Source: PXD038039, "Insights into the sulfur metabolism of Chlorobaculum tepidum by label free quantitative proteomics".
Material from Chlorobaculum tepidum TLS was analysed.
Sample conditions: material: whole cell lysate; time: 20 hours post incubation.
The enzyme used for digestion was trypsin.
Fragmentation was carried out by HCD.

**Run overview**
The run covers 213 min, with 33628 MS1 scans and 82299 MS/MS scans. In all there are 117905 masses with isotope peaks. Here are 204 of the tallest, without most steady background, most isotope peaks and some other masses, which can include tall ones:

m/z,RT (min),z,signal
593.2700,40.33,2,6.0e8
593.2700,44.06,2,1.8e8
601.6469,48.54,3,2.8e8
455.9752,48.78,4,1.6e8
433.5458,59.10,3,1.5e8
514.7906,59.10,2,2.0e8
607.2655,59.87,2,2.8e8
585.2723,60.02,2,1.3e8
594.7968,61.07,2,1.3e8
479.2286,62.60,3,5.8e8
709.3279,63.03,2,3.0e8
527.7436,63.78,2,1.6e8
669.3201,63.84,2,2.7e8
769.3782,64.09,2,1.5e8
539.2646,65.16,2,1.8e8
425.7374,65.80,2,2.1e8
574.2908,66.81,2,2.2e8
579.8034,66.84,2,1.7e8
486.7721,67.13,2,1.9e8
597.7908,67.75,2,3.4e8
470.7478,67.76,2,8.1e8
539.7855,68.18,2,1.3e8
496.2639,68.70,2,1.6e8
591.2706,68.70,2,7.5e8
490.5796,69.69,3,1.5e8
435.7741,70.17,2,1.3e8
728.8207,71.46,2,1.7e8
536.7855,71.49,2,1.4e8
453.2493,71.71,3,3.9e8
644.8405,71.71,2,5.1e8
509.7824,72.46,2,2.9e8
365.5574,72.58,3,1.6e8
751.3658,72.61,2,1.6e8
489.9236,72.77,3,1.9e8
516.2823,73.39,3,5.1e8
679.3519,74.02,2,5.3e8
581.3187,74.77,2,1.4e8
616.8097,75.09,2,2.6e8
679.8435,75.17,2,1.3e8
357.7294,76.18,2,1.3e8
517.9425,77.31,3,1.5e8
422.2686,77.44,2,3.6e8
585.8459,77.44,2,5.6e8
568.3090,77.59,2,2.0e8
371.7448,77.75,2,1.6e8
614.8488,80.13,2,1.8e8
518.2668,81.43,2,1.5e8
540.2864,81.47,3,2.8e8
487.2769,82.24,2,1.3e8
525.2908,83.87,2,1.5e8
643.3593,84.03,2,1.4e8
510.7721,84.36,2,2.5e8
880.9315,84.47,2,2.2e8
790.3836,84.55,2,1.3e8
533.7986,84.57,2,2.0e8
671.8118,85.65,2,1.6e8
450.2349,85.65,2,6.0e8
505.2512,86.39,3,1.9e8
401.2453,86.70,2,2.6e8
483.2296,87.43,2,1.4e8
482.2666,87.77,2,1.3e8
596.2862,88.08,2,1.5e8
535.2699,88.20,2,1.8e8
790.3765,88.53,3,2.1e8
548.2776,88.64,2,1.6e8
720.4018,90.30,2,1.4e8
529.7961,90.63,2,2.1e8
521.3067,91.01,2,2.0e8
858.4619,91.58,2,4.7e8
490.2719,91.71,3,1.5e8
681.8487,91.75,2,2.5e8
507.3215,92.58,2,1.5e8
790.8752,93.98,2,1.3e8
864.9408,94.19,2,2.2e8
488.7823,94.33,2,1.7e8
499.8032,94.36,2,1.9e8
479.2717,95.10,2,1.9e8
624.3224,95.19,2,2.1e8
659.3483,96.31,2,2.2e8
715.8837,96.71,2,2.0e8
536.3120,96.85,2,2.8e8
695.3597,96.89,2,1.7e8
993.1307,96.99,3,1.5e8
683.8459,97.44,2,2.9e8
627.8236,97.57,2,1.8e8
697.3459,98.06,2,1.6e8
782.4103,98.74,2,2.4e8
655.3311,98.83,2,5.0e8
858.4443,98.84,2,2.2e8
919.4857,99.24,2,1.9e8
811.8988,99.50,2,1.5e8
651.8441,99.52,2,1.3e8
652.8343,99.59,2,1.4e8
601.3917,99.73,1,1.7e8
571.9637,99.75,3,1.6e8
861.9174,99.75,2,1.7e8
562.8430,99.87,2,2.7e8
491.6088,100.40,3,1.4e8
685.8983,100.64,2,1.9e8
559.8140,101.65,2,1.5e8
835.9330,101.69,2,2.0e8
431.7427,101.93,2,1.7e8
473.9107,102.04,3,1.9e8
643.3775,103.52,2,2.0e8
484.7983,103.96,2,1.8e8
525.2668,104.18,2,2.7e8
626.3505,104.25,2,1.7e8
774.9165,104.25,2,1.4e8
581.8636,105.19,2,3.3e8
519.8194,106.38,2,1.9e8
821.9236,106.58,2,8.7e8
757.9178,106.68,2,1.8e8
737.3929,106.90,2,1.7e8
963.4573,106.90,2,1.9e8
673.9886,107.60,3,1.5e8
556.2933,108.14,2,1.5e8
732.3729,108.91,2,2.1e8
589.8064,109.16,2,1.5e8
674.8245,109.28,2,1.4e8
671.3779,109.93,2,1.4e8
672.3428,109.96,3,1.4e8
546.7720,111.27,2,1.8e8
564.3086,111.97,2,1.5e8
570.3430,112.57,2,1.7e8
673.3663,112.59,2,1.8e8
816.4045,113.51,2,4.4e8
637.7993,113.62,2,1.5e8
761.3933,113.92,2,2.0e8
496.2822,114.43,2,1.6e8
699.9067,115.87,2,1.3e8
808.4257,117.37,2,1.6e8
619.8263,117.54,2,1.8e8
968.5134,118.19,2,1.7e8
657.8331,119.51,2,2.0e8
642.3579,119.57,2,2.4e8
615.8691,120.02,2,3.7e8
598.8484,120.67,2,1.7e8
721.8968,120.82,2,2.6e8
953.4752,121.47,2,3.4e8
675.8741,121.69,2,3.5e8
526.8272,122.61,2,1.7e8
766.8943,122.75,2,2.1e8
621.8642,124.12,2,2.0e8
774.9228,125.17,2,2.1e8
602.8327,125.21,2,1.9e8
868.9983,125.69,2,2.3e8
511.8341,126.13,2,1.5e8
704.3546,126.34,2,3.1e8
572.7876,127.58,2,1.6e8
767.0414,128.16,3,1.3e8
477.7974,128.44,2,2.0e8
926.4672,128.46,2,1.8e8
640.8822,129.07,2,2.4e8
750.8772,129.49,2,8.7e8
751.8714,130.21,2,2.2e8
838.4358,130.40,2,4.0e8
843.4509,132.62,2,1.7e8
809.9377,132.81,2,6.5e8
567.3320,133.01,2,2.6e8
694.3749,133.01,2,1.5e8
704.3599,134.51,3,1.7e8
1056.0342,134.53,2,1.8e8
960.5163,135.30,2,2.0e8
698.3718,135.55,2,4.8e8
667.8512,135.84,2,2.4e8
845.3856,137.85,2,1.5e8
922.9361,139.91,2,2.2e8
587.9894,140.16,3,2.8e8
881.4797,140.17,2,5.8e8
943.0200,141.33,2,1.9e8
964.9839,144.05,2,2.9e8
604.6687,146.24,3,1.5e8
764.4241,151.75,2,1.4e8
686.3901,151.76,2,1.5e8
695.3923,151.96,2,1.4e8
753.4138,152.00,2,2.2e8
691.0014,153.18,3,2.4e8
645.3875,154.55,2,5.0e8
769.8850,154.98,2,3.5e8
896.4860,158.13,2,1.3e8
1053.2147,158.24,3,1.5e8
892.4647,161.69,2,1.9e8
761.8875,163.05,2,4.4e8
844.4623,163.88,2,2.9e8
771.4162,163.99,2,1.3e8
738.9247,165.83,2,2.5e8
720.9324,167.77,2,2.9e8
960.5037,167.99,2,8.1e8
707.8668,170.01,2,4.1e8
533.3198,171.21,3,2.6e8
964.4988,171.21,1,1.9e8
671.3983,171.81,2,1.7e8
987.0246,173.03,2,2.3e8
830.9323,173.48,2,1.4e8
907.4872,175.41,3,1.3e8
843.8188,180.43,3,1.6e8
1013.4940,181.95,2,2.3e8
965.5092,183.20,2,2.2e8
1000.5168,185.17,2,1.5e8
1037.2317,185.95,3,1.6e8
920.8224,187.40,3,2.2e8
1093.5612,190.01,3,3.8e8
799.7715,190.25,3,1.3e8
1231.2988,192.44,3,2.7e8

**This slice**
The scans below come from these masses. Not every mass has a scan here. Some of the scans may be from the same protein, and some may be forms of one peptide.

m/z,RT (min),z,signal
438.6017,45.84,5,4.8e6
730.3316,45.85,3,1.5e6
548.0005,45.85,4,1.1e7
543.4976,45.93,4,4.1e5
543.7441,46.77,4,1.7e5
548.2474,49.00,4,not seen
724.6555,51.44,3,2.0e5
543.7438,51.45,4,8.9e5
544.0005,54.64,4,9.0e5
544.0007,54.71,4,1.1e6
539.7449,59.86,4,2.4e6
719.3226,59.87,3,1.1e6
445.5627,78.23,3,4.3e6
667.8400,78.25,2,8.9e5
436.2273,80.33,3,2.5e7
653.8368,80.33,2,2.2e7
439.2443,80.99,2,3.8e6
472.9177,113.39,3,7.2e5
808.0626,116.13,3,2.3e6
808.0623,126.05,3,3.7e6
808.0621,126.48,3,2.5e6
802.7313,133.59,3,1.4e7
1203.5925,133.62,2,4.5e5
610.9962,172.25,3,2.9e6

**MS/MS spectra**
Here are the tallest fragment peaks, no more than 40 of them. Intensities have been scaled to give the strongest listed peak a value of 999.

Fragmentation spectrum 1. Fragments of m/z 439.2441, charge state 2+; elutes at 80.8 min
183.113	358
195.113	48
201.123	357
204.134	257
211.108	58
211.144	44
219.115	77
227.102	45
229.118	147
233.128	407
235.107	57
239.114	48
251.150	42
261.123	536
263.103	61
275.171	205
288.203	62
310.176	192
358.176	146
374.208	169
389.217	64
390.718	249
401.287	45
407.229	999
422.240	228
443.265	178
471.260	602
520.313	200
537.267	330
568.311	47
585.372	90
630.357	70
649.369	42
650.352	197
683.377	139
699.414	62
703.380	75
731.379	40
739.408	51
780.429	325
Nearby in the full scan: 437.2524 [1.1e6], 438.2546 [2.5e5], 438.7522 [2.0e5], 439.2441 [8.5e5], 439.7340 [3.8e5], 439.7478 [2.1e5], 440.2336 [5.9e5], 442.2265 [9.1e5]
Putative IDs:
1. PPYLPYK (confidence 0.99)
Labelled peaks: 407.229 y(3), 471.260 b(4), 261.123 internal-PY, 233.128 internal-PY-CO, 537.267 internal-YLPY, 780.429 y(6), 390.718 y(6)++, 520.313 y(4), 310.176 y(2), 443.265 a(4), 374.208 internal-PYL, 358.176 b(3), 683.377 y(5), 703.380 a(6), 389.217 y(3)-H2O, 195.113 b(2), 568.311 b(5), 211.144 internal-LP, 731.379 b(6)

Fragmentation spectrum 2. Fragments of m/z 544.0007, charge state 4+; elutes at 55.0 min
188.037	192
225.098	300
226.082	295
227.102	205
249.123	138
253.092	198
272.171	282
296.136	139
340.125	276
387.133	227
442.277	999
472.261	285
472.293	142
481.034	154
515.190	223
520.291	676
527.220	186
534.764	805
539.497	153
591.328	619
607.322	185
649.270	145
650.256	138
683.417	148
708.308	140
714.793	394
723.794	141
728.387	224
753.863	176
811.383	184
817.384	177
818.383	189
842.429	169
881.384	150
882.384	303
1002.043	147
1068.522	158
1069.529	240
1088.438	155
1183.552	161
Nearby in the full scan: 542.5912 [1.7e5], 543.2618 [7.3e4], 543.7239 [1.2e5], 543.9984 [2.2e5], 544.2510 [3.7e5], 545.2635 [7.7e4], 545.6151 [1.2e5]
Putative IDs:
1. QNETGHVSHDPENHALMTR (confidence 0.90)
Labelled peaks: 534.764 y(9)++, 520.291 y(4), 591.328 y(5), 714.793 b(13)-NH3++, 225.098 b(2)-H2O, 226.082 b(2)-NH3, 340.125 internal-SHD, 728.387 y(6), 227.102 internal-PE, 253.092 internal-HD, 753.863 y(13)++, 842.429 y(7), 1183.552 y(10), 1068.522 y(9), 1088.438 b(10)-NH3, 539.497 precursor-H2O++++, 649.270 b(6)-H2O, 296.136 internal-TGH, 650.256 b(6)-NH3

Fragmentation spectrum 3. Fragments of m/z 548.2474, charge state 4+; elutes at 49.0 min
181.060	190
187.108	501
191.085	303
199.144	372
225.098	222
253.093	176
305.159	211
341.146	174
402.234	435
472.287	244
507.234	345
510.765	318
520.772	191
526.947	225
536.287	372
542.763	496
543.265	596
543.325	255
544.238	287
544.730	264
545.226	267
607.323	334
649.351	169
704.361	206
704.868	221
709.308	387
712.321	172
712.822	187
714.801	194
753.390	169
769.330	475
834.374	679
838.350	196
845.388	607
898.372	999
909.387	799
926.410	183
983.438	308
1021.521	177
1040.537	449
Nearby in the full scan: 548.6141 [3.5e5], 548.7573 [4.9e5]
Putative IDs:
1. QNETGHVSHDPENHALM[+15.9949]TR at M+1 (confidence 0.25)
2. QN[+0.9840]ETGHVSHDPENHALM[+15.9949]TR (confidence 0.15)
Labelled peaks for the leading candidate: 543.265 y(9)++ iso1, 542.763 y(9)++, 536.287 y(4), 607.323 y(5), 510.765 y(9)-CH4SO++, 544.238 b(10)-H2O++, 545.226 b(10)-NH3++ iso1, 544.730 b(10)-NH3++, 543.325 y(5)-CH4SO, 472.287 y(4)-CH4SO, 225.098 b(2)-H2O, 714.801 b(13)-NH3++, 712.822 y(12)++ iso1, 712.321 y(12)++

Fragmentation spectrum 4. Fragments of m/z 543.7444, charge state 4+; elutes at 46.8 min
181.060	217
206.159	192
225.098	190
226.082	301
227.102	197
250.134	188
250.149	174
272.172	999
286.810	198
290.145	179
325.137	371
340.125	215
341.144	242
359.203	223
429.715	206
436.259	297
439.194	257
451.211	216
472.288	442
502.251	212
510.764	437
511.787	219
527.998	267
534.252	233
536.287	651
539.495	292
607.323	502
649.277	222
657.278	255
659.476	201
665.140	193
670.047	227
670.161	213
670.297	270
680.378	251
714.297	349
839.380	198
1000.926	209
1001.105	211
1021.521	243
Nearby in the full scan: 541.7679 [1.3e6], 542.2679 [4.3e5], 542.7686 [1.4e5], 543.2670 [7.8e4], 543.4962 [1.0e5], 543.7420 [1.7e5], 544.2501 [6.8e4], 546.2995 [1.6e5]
Putative IDs:
1. [-17.0265]-QNETGHVSHDPENHALM[+15.9949]TR (confidence 0.90)
Labelled peaks: 536.287 y(4), 607.323 y(5), 472.288 y(4)-CH4SO, 325.137 b(9)+++, 226.082 b(2), 439.194 internal-VSHD, 680.378 y(6)-CH4SO, 341.144 internal-PEN, 534.252 y(9)-NH3++, 359.203 y(3)-CH4SO, 340.125 internal-SHD, 429.715 y(7)++, 286.810 y(7)+++

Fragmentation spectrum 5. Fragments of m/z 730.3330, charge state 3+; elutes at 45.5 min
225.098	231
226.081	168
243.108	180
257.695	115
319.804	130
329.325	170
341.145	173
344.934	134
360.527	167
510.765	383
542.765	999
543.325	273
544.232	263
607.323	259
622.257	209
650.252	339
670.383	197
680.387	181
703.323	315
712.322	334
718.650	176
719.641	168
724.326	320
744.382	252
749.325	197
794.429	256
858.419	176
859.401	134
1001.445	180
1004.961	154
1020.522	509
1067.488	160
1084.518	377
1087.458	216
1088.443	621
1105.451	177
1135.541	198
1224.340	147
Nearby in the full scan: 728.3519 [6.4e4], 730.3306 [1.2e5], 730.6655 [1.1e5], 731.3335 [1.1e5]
Against scan 2, the neutral mass is about 16.00 Da heavier. Shifted by that mass, divided by the ion's charge: scan 2's y(5) to 607.323, y(6) to 744.382, y(7) to 858.419, y(9) to 1084.518, y(9)++ to 542.765.
Putative IDs:
1. QNETGHVSHDPENHALM[+15.9949]TR (confidence 0.90)
Labelled peaks: 542.765 y(9)++, 1088.443 b(10)-NH3, 1020.522 y(9)-CH4SO, 510.765 y(9)-CH4SO++, 1084.518 y(9), 650.252 b(6)-NH3, 712.322 y(12)++, 724.326 precursor-H2O+++, 703.323 y(12)-H2O++, 543.325 y(5)-CH4SO, 544.232 b(10)-H2O++, 607.323 y(5), 794.429 y(7)-CH4SO, 744.382 y(6), 225.098 b(2)-H2O, 1087.458 b(10)-H2O, 1135.541 y(10)-CH4SO, 749.325 b(7)-NH3, 680.387 y(6)-CH4SO, 243.108 b(2), 858.419 y(7), 341.145 internal-PEN, 226.081 b(2)-NH3, 1067.488 y(9)-NH3

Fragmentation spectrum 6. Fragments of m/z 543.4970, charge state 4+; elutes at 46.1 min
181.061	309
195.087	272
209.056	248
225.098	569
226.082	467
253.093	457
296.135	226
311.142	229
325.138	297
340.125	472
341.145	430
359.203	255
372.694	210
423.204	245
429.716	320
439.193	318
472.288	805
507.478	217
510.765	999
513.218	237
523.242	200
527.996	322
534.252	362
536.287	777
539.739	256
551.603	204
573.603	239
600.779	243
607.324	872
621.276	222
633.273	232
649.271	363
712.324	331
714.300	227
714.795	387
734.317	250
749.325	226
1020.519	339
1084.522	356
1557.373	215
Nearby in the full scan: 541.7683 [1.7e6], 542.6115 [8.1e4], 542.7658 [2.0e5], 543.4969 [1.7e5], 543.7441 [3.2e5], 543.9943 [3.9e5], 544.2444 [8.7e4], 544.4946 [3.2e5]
Putative IDs:
1. QNET[-18.0106]GHVSHDPENHALM[+15.9949]TR (confidence 0.25)
2. QNE[-18.0106]TGHVSHDPENHALM[+15.9949]TR (confidence 0.10)
Too few site-determining ions to place the modification firmly.
Labelled peaks for the leading candidate: 607.324 y(5), 472.288 y(4)-CH4SO, 536.287 y(4), 225.098 b(2)-H2O, 340.125 internal-SHD, 226.082 b(2)-NH3, 341.145 internal-PEN, 649.271 b(6), 534.252 y(9)-NH3++, 1084.522 y(9), 1020.519 y(9)-CH4SO, 712.324 y(12)++, 429.716 y(7)++, 439.193 internal-VSHD, 325.138 b(6)++, 359.203 y(3)-CH4SO, 423.204 y(3), 714.300 b(13)++, 621.276 a(6), 372.694 y(6)++

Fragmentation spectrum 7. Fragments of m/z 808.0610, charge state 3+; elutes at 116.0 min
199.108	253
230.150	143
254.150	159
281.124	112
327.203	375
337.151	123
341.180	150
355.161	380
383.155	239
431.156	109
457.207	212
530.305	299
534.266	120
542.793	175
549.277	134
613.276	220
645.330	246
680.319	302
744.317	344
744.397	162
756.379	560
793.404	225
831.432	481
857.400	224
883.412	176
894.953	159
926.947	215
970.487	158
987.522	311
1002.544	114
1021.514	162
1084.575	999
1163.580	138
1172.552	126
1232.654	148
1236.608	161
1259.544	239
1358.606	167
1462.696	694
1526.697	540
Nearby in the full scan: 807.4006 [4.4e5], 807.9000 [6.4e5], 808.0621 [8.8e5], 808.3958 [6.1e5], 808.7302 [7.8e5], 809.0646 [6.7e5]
Putative IDs:
1. GGPSTGLPTKPEQSDLLMAM[+15.9949]YGR (confidence 0.90)
Labelled peaks: 1462.696 y(13)-CH4SO, 1526.697 y(13), 831.432 b(17)-NH3++, 355.161 internal-PEQ, 327.203 internal-PTK, 744.317 y(6), 680.319 y(6)-CH4SO, 793.404 y(7)-CH4SO, 857.400 y(7), 613.276 y(5), 926.947 y(16)++, 457.207 b(6), 1021.514 y(9)-CH4SO, 1236.608 y(11)-CH4SO, 894.953 y(16)-CH4SO++, 970.487 y(8), 549.277 y(5)-CH4SO, 1172.552 y(10), 337.151 internal-PEQ-H2O, 281.124 b(4)-H2O

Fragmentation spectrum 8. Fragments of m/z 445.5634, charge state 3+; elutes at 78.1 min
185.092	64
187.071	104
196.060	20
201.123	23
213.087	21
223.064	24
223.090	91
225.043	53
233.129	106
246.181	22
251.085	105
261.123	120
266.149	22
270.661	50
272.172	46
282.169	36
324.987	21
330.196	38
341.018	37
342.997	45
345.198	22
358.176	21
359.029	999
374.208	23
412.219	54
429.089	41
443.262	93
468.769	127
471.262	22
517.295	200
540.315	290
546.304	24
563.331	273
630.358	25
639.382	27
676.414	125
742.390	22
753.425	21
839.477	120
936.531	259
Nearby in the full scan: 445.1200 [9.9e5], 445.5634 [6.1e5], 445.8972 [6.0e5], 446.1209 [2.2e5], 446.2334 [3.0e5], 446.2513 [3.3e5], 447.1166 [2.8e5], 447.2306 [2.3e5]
Putative IDs:
1. ADDPPYLPYKR (confidence 0.99)
Labelled peaks: 563.331 y(4), 936.531 y(7), 517.295 y(8)++, 468.769 y(7)++, 676.414 y(5), 839.477 y(6), 187.071 b(2), 330.196 y(5)-NH3++, 282.169 y(4)++, 546.304 y(4)-NH3, 374.208 internal-PYL, 471.262 internal-PPYL, 345.198 y(8)+++, 358.176 internal-PPY

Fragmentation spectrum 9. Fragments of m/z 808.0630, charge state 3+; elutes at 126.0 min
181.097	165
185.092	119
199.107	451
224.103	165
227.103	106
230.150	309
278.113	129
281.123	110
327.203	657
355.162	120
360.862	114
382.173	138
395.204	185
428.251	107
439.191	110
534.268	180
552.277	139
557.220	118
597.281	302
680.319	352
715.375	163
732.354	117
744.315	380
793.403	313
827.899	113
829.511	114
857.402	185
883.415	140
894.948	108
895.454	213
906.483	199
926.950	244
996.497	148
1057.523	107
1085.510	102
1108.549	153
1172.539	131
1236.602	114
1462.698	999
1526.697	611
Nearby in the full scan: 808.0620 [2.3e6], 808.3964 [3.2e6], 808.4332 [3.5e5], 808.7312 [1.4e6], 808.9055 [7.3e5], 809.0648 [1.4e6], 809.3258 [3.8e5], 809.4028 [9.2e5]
The same precursor as scan 7, but 10 min later. A modification may sit on another residue here, which would move the fragments between the two sites. Recurring here: that scan's y(6), y(7), y(10), y(13) and y(16)++.
Putative IDs:
1. GGPSTGLPTKPEQSDLLM[+15.9949]AMYGR (confidence 0.85)
Labelled peaks: 1462.698 y(13)-CH4SO, 327.203 internal-PTK, 1526.697 y(13), 744.315 y(6), 680.319 y(6)-CH4SO, 793.403 y(7)-CH4SO, 597.281 y(5), 926.950 y(16)++, 895.454 y(16)-CH4SO++ iso1, 906.483 y(8)-CH4SO, 395.204 y(3), 857.402 y(7), 1108.549 y(10)-CH4SO, 552.277 b(7)-H2O, 382.173 b(5)-H2O, 1172.539 y(10), 355.162 internal-PEQ, 557.220 internal-PEQSD, 1236.602 y(11)-CH4SO, 827.899 y(14)++, 439.191 b(6)-H2O, 281.123 b(4)-H2O, 894.948 y(16)-CH4SO++, 1085.510 y(9)

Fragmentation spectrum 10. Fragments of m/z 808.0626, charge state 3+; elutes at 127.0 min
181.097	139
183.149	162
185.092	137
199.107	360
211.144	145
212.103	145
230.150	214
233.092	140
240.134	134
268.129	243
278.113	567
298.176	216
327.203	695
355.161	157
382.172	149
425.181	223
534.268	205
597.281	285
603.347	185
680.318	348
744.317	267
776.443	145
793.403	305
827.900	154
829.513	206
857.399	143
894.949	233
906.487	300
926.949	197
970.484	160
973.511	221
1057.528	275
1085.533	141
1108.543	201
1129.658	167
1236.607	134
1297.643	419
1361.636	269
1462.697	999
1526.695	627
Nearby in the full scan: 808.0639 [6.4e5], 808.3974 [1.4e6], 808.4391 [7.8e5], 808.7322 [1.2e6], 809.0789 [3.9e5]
Same precursor as scan 9. Recurring here: that scan's y(5), y(6), y(7), y(13), y(14)++ and y(16)++.
Putative IDs:
1. GGPSTGLPTKPEQSDLLM[+15.9949]AMYGR (confidence 0.85)
Labelled peaks: 1462.697 y(13)-CH4SO, 327.203 internal-PTK, 1526.695 y(13), 680.318 y(6)-CH4SO, 793.403 y(7)-CH4SO, 906.487 y(8)-CH4SO, 597.281 y(5), 744.317 y(6), 894.949 y(16)-CH4SO++, 1108.543 y(10)-CH4SO, 926.949 y(16)++, 970.484 y(8), 355.161 internal-PEQ, 827.900 y(14)++, 382.172 b(5)-H2O, 212.103 b(3), 857.399 y(7), 1236.607 y(11)-CH4SO

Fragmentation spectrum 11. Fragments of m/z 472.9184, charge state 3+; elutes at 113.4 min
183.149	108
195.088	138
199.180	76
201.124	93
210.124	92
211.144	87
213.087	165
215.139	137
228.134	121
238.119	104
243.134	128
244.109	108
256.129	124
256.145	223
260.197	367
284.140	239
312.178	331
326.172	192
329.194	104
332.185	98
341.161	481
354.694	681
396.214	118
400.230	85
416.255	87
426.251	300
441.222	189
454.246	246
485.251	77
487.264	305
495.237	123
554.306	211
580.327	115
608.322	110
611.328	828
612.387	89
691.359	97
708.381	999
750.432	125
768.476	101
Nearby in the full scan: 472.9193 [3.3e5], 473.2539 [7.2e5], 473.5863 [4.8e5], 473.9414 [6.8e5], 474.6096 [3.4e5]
Putative IDs:
1. PWGIPGTPGLEHR (confidence 0.99)
Labelled peaks: 708.381 y(6), 611.328 y(5), 354.694 y(6)++, 341.161 b(3), 312.178 y(2), 426.251 a(4), 454.246 b(4), 284.140 b(2), 256.145 a(2), 554.306 y(4), 441.222 y(3), 215.139 internal-LE-CO, 243.134 internal-LE, 256.129 internal-PGT, 396.214 y(7)-H2O++, 580.327 a(6), 608.322 b(6), 183.149 internal-IP-CO, 244.109 internal-WG, 238.119 internal-PGT-H2O, 691.359 b(7)-H2O, 211.144 internal-IP

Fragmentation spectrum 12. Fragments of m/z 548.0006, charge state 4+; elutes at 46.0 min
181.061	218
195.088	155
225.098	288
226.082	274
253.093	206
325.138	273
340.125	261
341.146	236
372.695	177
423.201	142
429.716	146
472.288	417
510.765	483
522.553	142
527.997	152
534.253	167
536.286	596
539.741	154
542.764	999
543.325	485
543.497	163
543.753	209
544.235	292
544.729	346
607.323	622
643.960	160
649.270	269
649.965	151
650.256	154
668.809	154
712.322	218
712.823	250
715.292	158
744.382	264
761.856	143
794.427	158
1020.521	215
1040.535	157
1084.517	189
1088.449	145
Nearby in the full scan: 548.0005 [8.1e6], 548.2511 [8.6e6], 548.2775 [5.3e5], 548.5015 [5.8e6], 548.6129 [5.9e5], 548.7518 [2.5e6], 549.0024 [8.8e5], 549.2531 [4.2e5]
The same neutral mass as scan 5, in a different charge state. The peaks in common include scan 5's y(5), y(6), y(9), y(9)++ and y(12)++.
Putative IDs:
1. QNETGHVSHDPENHALM[+15.9949]TR (confidence 0.99)
Labelled peaks: 542.764 y(9)++, 607.323 y(5), 536.286 y(4), 543.325 y(5)-CH4SO, 510.765 y(9)-CH4SO++, 472.288 y(4)-CH4SO, 544.729 b(10)-NH3++, 544.235 b(10)-H2O++, 225.098 b(2)-H2O, 226.082 b(2)-NH3, 325.138 b(6)-H2O++, 649.270 b(6)-H2O, 744.382 y(6), 340.125 internal-SHD, 712.823 y(12)++ iso1, 341.146 internal-PEN, 712.322 y(12)++, 1020.521 y(9)-CH4SO, 253.093 internal-HD, 1084.517 y(9), 372.695 y(6)++, 534.253 y(9)-NH3++, 543.497 precursor-H2O++++, 794.427 y(7)-CH4SO, 195.088 internal-GH, 650.256 b(6)-NH3, 668.809 y(11)++, 429.716 y(7)++, 1088.449 b(10)-NH3, 761.856 y(13)++, 423.201 y(3)

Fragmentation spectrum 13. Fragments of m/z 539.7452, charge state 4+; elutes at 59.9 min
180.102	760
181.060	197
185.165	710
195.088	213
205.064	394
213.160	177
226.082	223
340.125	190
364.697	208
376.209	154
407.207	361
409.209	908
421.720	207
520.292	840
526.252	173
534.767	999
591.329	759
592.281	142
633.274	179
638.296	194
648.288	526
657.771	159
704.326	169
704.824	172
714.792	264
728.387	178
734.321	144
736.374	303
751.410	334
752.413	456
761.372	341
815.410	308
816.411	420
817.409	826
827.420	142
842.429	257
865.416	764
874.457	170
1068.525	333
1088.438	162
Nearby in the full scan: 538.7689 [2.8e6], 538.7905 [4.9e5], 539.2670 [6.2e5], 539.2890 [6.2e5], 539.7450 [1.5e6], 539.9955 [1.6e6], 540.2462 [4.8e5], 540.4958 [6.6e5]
Against scan 4, the neutral mass is about 16.00 Da lighter. Recurring here: that scan's b(2). Shifted by that mass, divided by the ion's charge: that scan's y(4) to 520.292, y(5) to 591.329, y(7)++ to 421.720.
Putative IDs:
1. [-17.0265]-QNETGHVSHDPENHALMTR (confidence 0.99)
Labelled peaks: 534.767 y(9)++, 520.292 y(4), 591.329 y(5), 407.207 y(3), 1068.525 y(9), 714.792 b(13)++, 842.429 y(7), 226.082 b(2), 364.697 y(6)++, 421.720 y(7)++, 340.125 internal-SHD, 728.387 y(6), 526.252 y(9)-NH3++, 704.824 y(12)++ iso1, 704.326 y(12)++, 1088.438 b(10), 657.771 b(12)++, 592.281 y(10)++

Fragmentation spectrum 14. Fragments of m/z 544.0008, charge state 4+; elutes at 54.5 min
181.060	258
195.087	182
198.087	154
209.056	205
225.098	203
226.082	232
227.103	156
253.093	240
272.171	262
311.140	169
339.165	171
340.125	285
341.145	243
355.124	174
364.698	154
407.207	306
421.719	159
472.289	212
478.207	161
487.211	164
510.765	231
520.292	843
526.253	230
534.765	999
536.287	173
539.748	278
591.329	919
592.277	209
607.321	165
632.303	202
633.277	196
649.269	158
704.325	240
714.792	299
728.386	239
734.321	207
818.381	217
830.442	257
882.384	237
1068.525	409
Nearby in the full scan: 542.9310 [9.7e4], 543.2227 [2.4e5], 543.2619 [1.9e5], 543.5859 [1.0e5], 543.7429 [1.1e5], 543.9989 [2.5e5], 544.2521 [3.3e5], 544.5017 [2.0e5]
The same precursor as scan 2. Shared peaks include scan 2's y(4), y(5), y(6), y(9) and y(9)++.
Putative IDs:
1. QNETGHVSHDPENHALMTR (confidence 0.99)
Labelled peaks: 534.765 y(9)++, 591.329 y(5), 520.292 y(4), 1068.525 y(9), 407.207 y(3), 714.792 b(13)-NH3++, 340.125 internal-SHD, 539.748 precursor-NH3++++, 341.145 internal-PEN, 253.093 internal-HD, 704.325 y(12)++, 728.386 y(6), 226.082 b(2)-NH3, 526.253 y(9)-NH3++, 592.277 y(10)++, 225.098 b(2)-H2O, 633.277 b(17)+++, 195.087 internal-GH, 355.124 b(3)-NH3, 487.211 b(9)-NH3++, 478.207 internal-PENH, 421.719 y(7)++, 649.269 b(6)-H2O, 227.103 internal-PE, 364.698 y(6)++

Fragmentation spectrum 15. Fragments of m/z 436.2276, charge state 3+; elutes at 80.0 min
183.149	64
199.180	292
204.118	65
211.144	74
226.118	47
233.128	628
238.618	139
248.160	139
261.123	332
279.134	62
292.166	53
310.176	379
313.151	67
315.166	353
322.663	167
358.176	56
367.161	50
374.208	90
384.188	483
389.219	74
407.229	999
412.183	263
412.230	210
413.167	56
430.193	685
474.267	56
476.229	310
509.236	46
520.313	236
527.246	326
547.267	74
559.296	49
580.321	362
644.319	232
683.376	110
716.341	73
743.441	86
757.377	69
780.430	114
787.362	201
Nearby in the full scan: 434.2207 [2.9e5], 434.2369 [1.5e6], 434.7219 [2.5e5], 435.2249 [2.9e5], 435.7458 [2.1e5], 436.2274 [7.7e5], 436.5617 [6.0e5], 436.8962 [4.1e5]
Against scan 1, this peptide measures about 429.19 Da heavier. Recurring here: scan 1's y(2), y(3), y(4), y(5) and y(6). Shifted by that mass: that scan's b(3) to 787.362 (b(7) here).
Putative IDs:
1. KADDPPYLPYK (confidence 0.99)
Labelled peaks: 407.229 y(3), 430.193 b(4), 233.128 internal-PY-CO, 310.176 y(2), 315.166 b(3), 261.123 internal-PY, 527.246 b(5), 412.183 b(4)-H2O, 520.313 y(4), 787.362 b(7), 780.430 y(6), 683.376 y(5), 374.208 internal-PYL, 211.144 internal-LP, 389.219 y(3)-H2O, 204.118 y(3)++, 183.149 internal-LP-CO, 413.167 b(4)-NH3, 358.176 internal-PPY, 292.166 y(2)-H2O, 509.236 b(5)-H2O

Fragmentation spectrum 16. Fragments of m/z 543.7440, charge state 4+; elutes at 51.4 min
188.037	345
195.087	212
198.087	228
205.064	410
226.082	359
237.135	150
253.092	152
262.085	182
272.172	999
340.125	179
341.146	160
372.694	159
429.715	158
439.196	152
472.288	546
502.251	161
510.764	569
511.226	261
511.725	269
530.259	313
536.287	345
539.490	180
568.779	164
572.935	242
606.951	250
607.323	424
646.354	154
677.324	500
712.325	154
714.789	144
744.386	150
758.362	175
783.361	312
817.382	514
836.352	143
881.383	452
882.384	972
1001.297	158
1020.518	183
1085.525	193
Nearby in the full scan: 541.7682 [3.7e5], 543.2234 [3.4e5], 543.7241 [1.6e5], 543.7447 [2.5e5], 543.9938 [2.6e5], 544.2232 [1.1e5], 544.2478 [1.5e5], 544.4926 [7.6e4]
Same precursor as scan 4, but 5 min later. Recurring here: that scan's b(2), y(4), y(5) and y(7)++.
Putative IDs:
1. [-17.0265]-QNETGHVSHDPENHALM[+15.9949]TR (confidence 0.90)
Labelled peaks: 472.288 y(4)-CH4SO, 607.323 y(5), 226.082 b(2), 536.287 y(4), 572.935 y(15)+++, 198.087 a(2), 1020.518 y(9)-CH4SO, 539.490 precursor-NH3++++, 340.125 internal-SHD, 341.146 internal-PEN, 372.694 y(6)++, 429.715 y(7)++, 712.325 y(12)++, 439.196 internal-VSHD, 744.386 y(6), 714.789 b(13)++, 836.352 b(8)
Likely also present: GM[+15.9949]GM[+15.9949]FEEPR (2+, m/z 543.22): 205.064 b(2), 262.085 b(3), 272.172 y(2), 530.259 y(4), 677.324 y(5), 881.383 y(7)

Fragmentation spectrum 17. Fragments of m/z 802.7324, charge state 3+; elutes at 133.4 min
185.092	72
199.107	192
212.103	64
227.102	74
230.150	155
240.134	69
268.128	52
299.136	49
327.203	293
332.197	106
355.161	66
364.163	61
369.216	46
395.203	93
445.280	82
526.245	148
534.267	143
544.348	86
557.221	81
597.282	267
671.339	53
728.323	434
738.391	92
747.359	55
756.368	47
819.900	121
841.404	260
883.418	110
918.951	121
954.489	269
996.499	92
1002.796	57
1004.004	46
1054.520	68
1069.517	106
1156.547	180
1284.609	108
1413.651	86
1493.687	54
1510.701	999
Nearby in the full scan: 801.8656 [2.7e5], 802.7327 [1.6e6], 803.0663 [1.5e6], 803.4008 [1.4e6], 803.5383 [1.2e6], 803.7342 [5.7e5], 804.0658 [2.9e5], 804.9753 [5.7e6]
Relative to scan 7, this peptide measures about 15.99 Da lighter. Moved by the same mass: that scan's y(5) to 597.282, y(6) to 728.323, y(7) to 841.404, y(8) to 954.489, y(10) to 1156.547.
Putative IDs:
1. GGPSTGLPTKPEQSDLLMAMYGR (confidence 0.99)
Labelled peaks: 1510.701 y(13), 728.323 y(6), 327.203 internal-PTK, 954.489 y(8), 597.282 y(5), 841.404 y(7), 199.107 internal-PT, 1156.547 y(10), 230.150 internal-TK, 526.245 y(4), 819.900 y(14)++, 918.951 y(16)++, 1284.609 y(11), 1069.517 y(9), 395.203 y(3), 1413.651 y(12), 557.221 internal-PEQSD, 227.102 internal-PE, 185.092 internal-PS, 1054.520 y(19)++, 355.161 internal-PEQ, 212.103 b(3), 1493.687 y(13)-NH3, 299.136 b(4), 369.216 internal-TGLP, 1004.004 y(18)++

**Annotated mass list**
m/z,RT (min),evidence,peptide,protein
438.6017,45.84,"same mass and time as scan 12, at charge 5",QNETGHVSHDPENHALM[+15.9949]TR,"Alpha oxoglutarate ferredoxin oxidoreductase, alpha subunit (Q8KG07)"
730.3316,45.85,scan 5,QNETGHVSHDPENHALM[+15.9949]TR,"Alpha oxoglutarate ferredoxin oxidoreductase, alpha subunit (Q8KG07)"
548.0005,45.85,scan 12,QNETGHVSHDPENHALM[+15.9949]TR,"Alpha oxoglutarate ferredoxin oxidoreductase, alpha subunit (Q8KG07)"
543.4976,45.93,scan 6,QNET[-18.0106]GHVSHDPENHALM[+15.9949]TR (only a guess),"Alpha oxoglutarate ferredoxin oxidoreductase, alpha subunit (Q8KG07), if the peptide is right"
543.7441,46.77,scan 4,[-17.0265]-QNETGHVSHDPENHALM[+15.9949]TR,"Alpha oxoglutarate ferredoxin oxidoreductase, alpha subunit (Q8KG07)"
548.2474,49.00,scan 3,QNETGHVSHDPENHALM[+15.9949]TR at M+1 (only a guess),"Alpha oxoglutarate ferredoxin oxidoreductase, alpha subunit (Q8KG07), if the peptide is right"
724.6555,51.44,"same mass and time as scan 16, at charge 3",[-17.0265]-QNETGHVSHDPENHALM[+15.9949]TR,"Alpha oxoglutarate ferredoxin oxidoreductase, alpha subunit (Q8KG07)"
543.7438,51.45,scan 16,[-17.0265]-QNETGHVSHDPENHALM[+15.9949]TR,"Alpha oxoglutarate ferredoxin oxidoreductase, alpha subunit (Q8KG07)"
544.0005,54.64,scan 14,QNETGHVSHDPENHALMTR,"Alpha oxoglutarate ferredoxin oxidoreductase, alpha subunit (Q8KG07)"
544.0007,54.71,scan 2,QNETGHVSHDPENHALMTR,"Alpha oxoglutarate ferredoxin oxidoreductase, alpha subunit (Q8KG07)"
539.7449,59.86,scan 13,[-17.0265]-QNETGHVSHDPENHALMTR,"Alpha oxoglutarate ferredoxin oxidoreductase, alpha subunit (Q8KG07)"
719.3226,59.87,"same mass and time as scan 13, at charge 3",[-17.0265]-QNETGHVSHDPENHALMTR,"Alpha oxoglutarate ferredoxin oxidoreductase, alpha subunit (Q8KG07)"
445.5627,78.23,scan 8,ADDPPYLPYKR,"Alpha oxoglutarate ferredoxin oxidoreductase, alpha subunit (Q8KG07)"
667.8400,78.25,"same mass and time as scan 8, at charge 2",ADDPPYLPYKR,"Alpha oxoglutarate ferredoxin oxidoreductase, alpha subunit (Q8KG07)"
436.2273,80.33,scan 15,KADDPPYLPYK,"Alpha oxoglutarate ferredoxin oxidoreductase, alpha subunit (Q8KG07)"
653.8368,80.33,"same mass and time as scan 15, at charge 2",KADDPPYLPYK,"Alpha oxoglutarate ferredoxin oxidoreductase, alpha subunit (Q8KG07)"
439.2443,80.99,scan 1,PPYLPYK,"Alpha oxoglutarate ferredoxin oxidoreductase, alpha subunit (Q8KG07)"
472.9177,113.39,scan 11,PWGIPGTPGLEHR,"Alpha oxoglutarate ferredoxin oxidoreductase, alpha subunit (Q8KG07)"
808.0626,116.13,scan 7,GGPSTGLPTKPEQSDLLMAM[+15.9949]YGR,"Alpha oxoglutarate ferredoxin oxidoreductase, alpha subunit (Q8KG07)"
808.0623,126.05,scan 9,GGPSTGLPTKPEQSDLLM[+15.9949]AMYGR,"Alpha oxoglutarate ferredoxin oxidoreductase, alpha subunit (Q8KG07)"
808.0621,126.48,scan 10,GGPSTGLPTKPEQSDLLM[+15.9949]AMYGR,"Alpha oxoglutarate ferredoxin oxidoreductase, alpha subunit (Q8KG07)"
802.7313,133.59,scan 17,GGPSTGLPTKPEQSDLLMAMYGR,"Alpha oxoglutarate ferredoxin oxidoreductase, alpha subunit (Q8KG07)"
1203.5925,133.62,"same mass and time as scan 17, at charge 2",GGPSTGLPTKPEQSDLLMAMYGR,"Alpha oxoglutarate ferredoxin oxidoreductase, alpha subunit (Q8KG07)"
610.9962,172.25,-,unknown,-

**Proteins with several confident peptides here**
- Scans 1, 2, 4, 5, 7, 8, 9, 10, 11, 12, 13, 14, 15, 16 and 17: 6 peptides of Alpha oxoglutarate ferredoxin oxidoreductase, alpha subunit (CT0163, Q8KG07). These scans cover residues 353-375, 445-456, 463-475 and 482-500 of its 627 residues. Scans 3 and 6 may belong here too.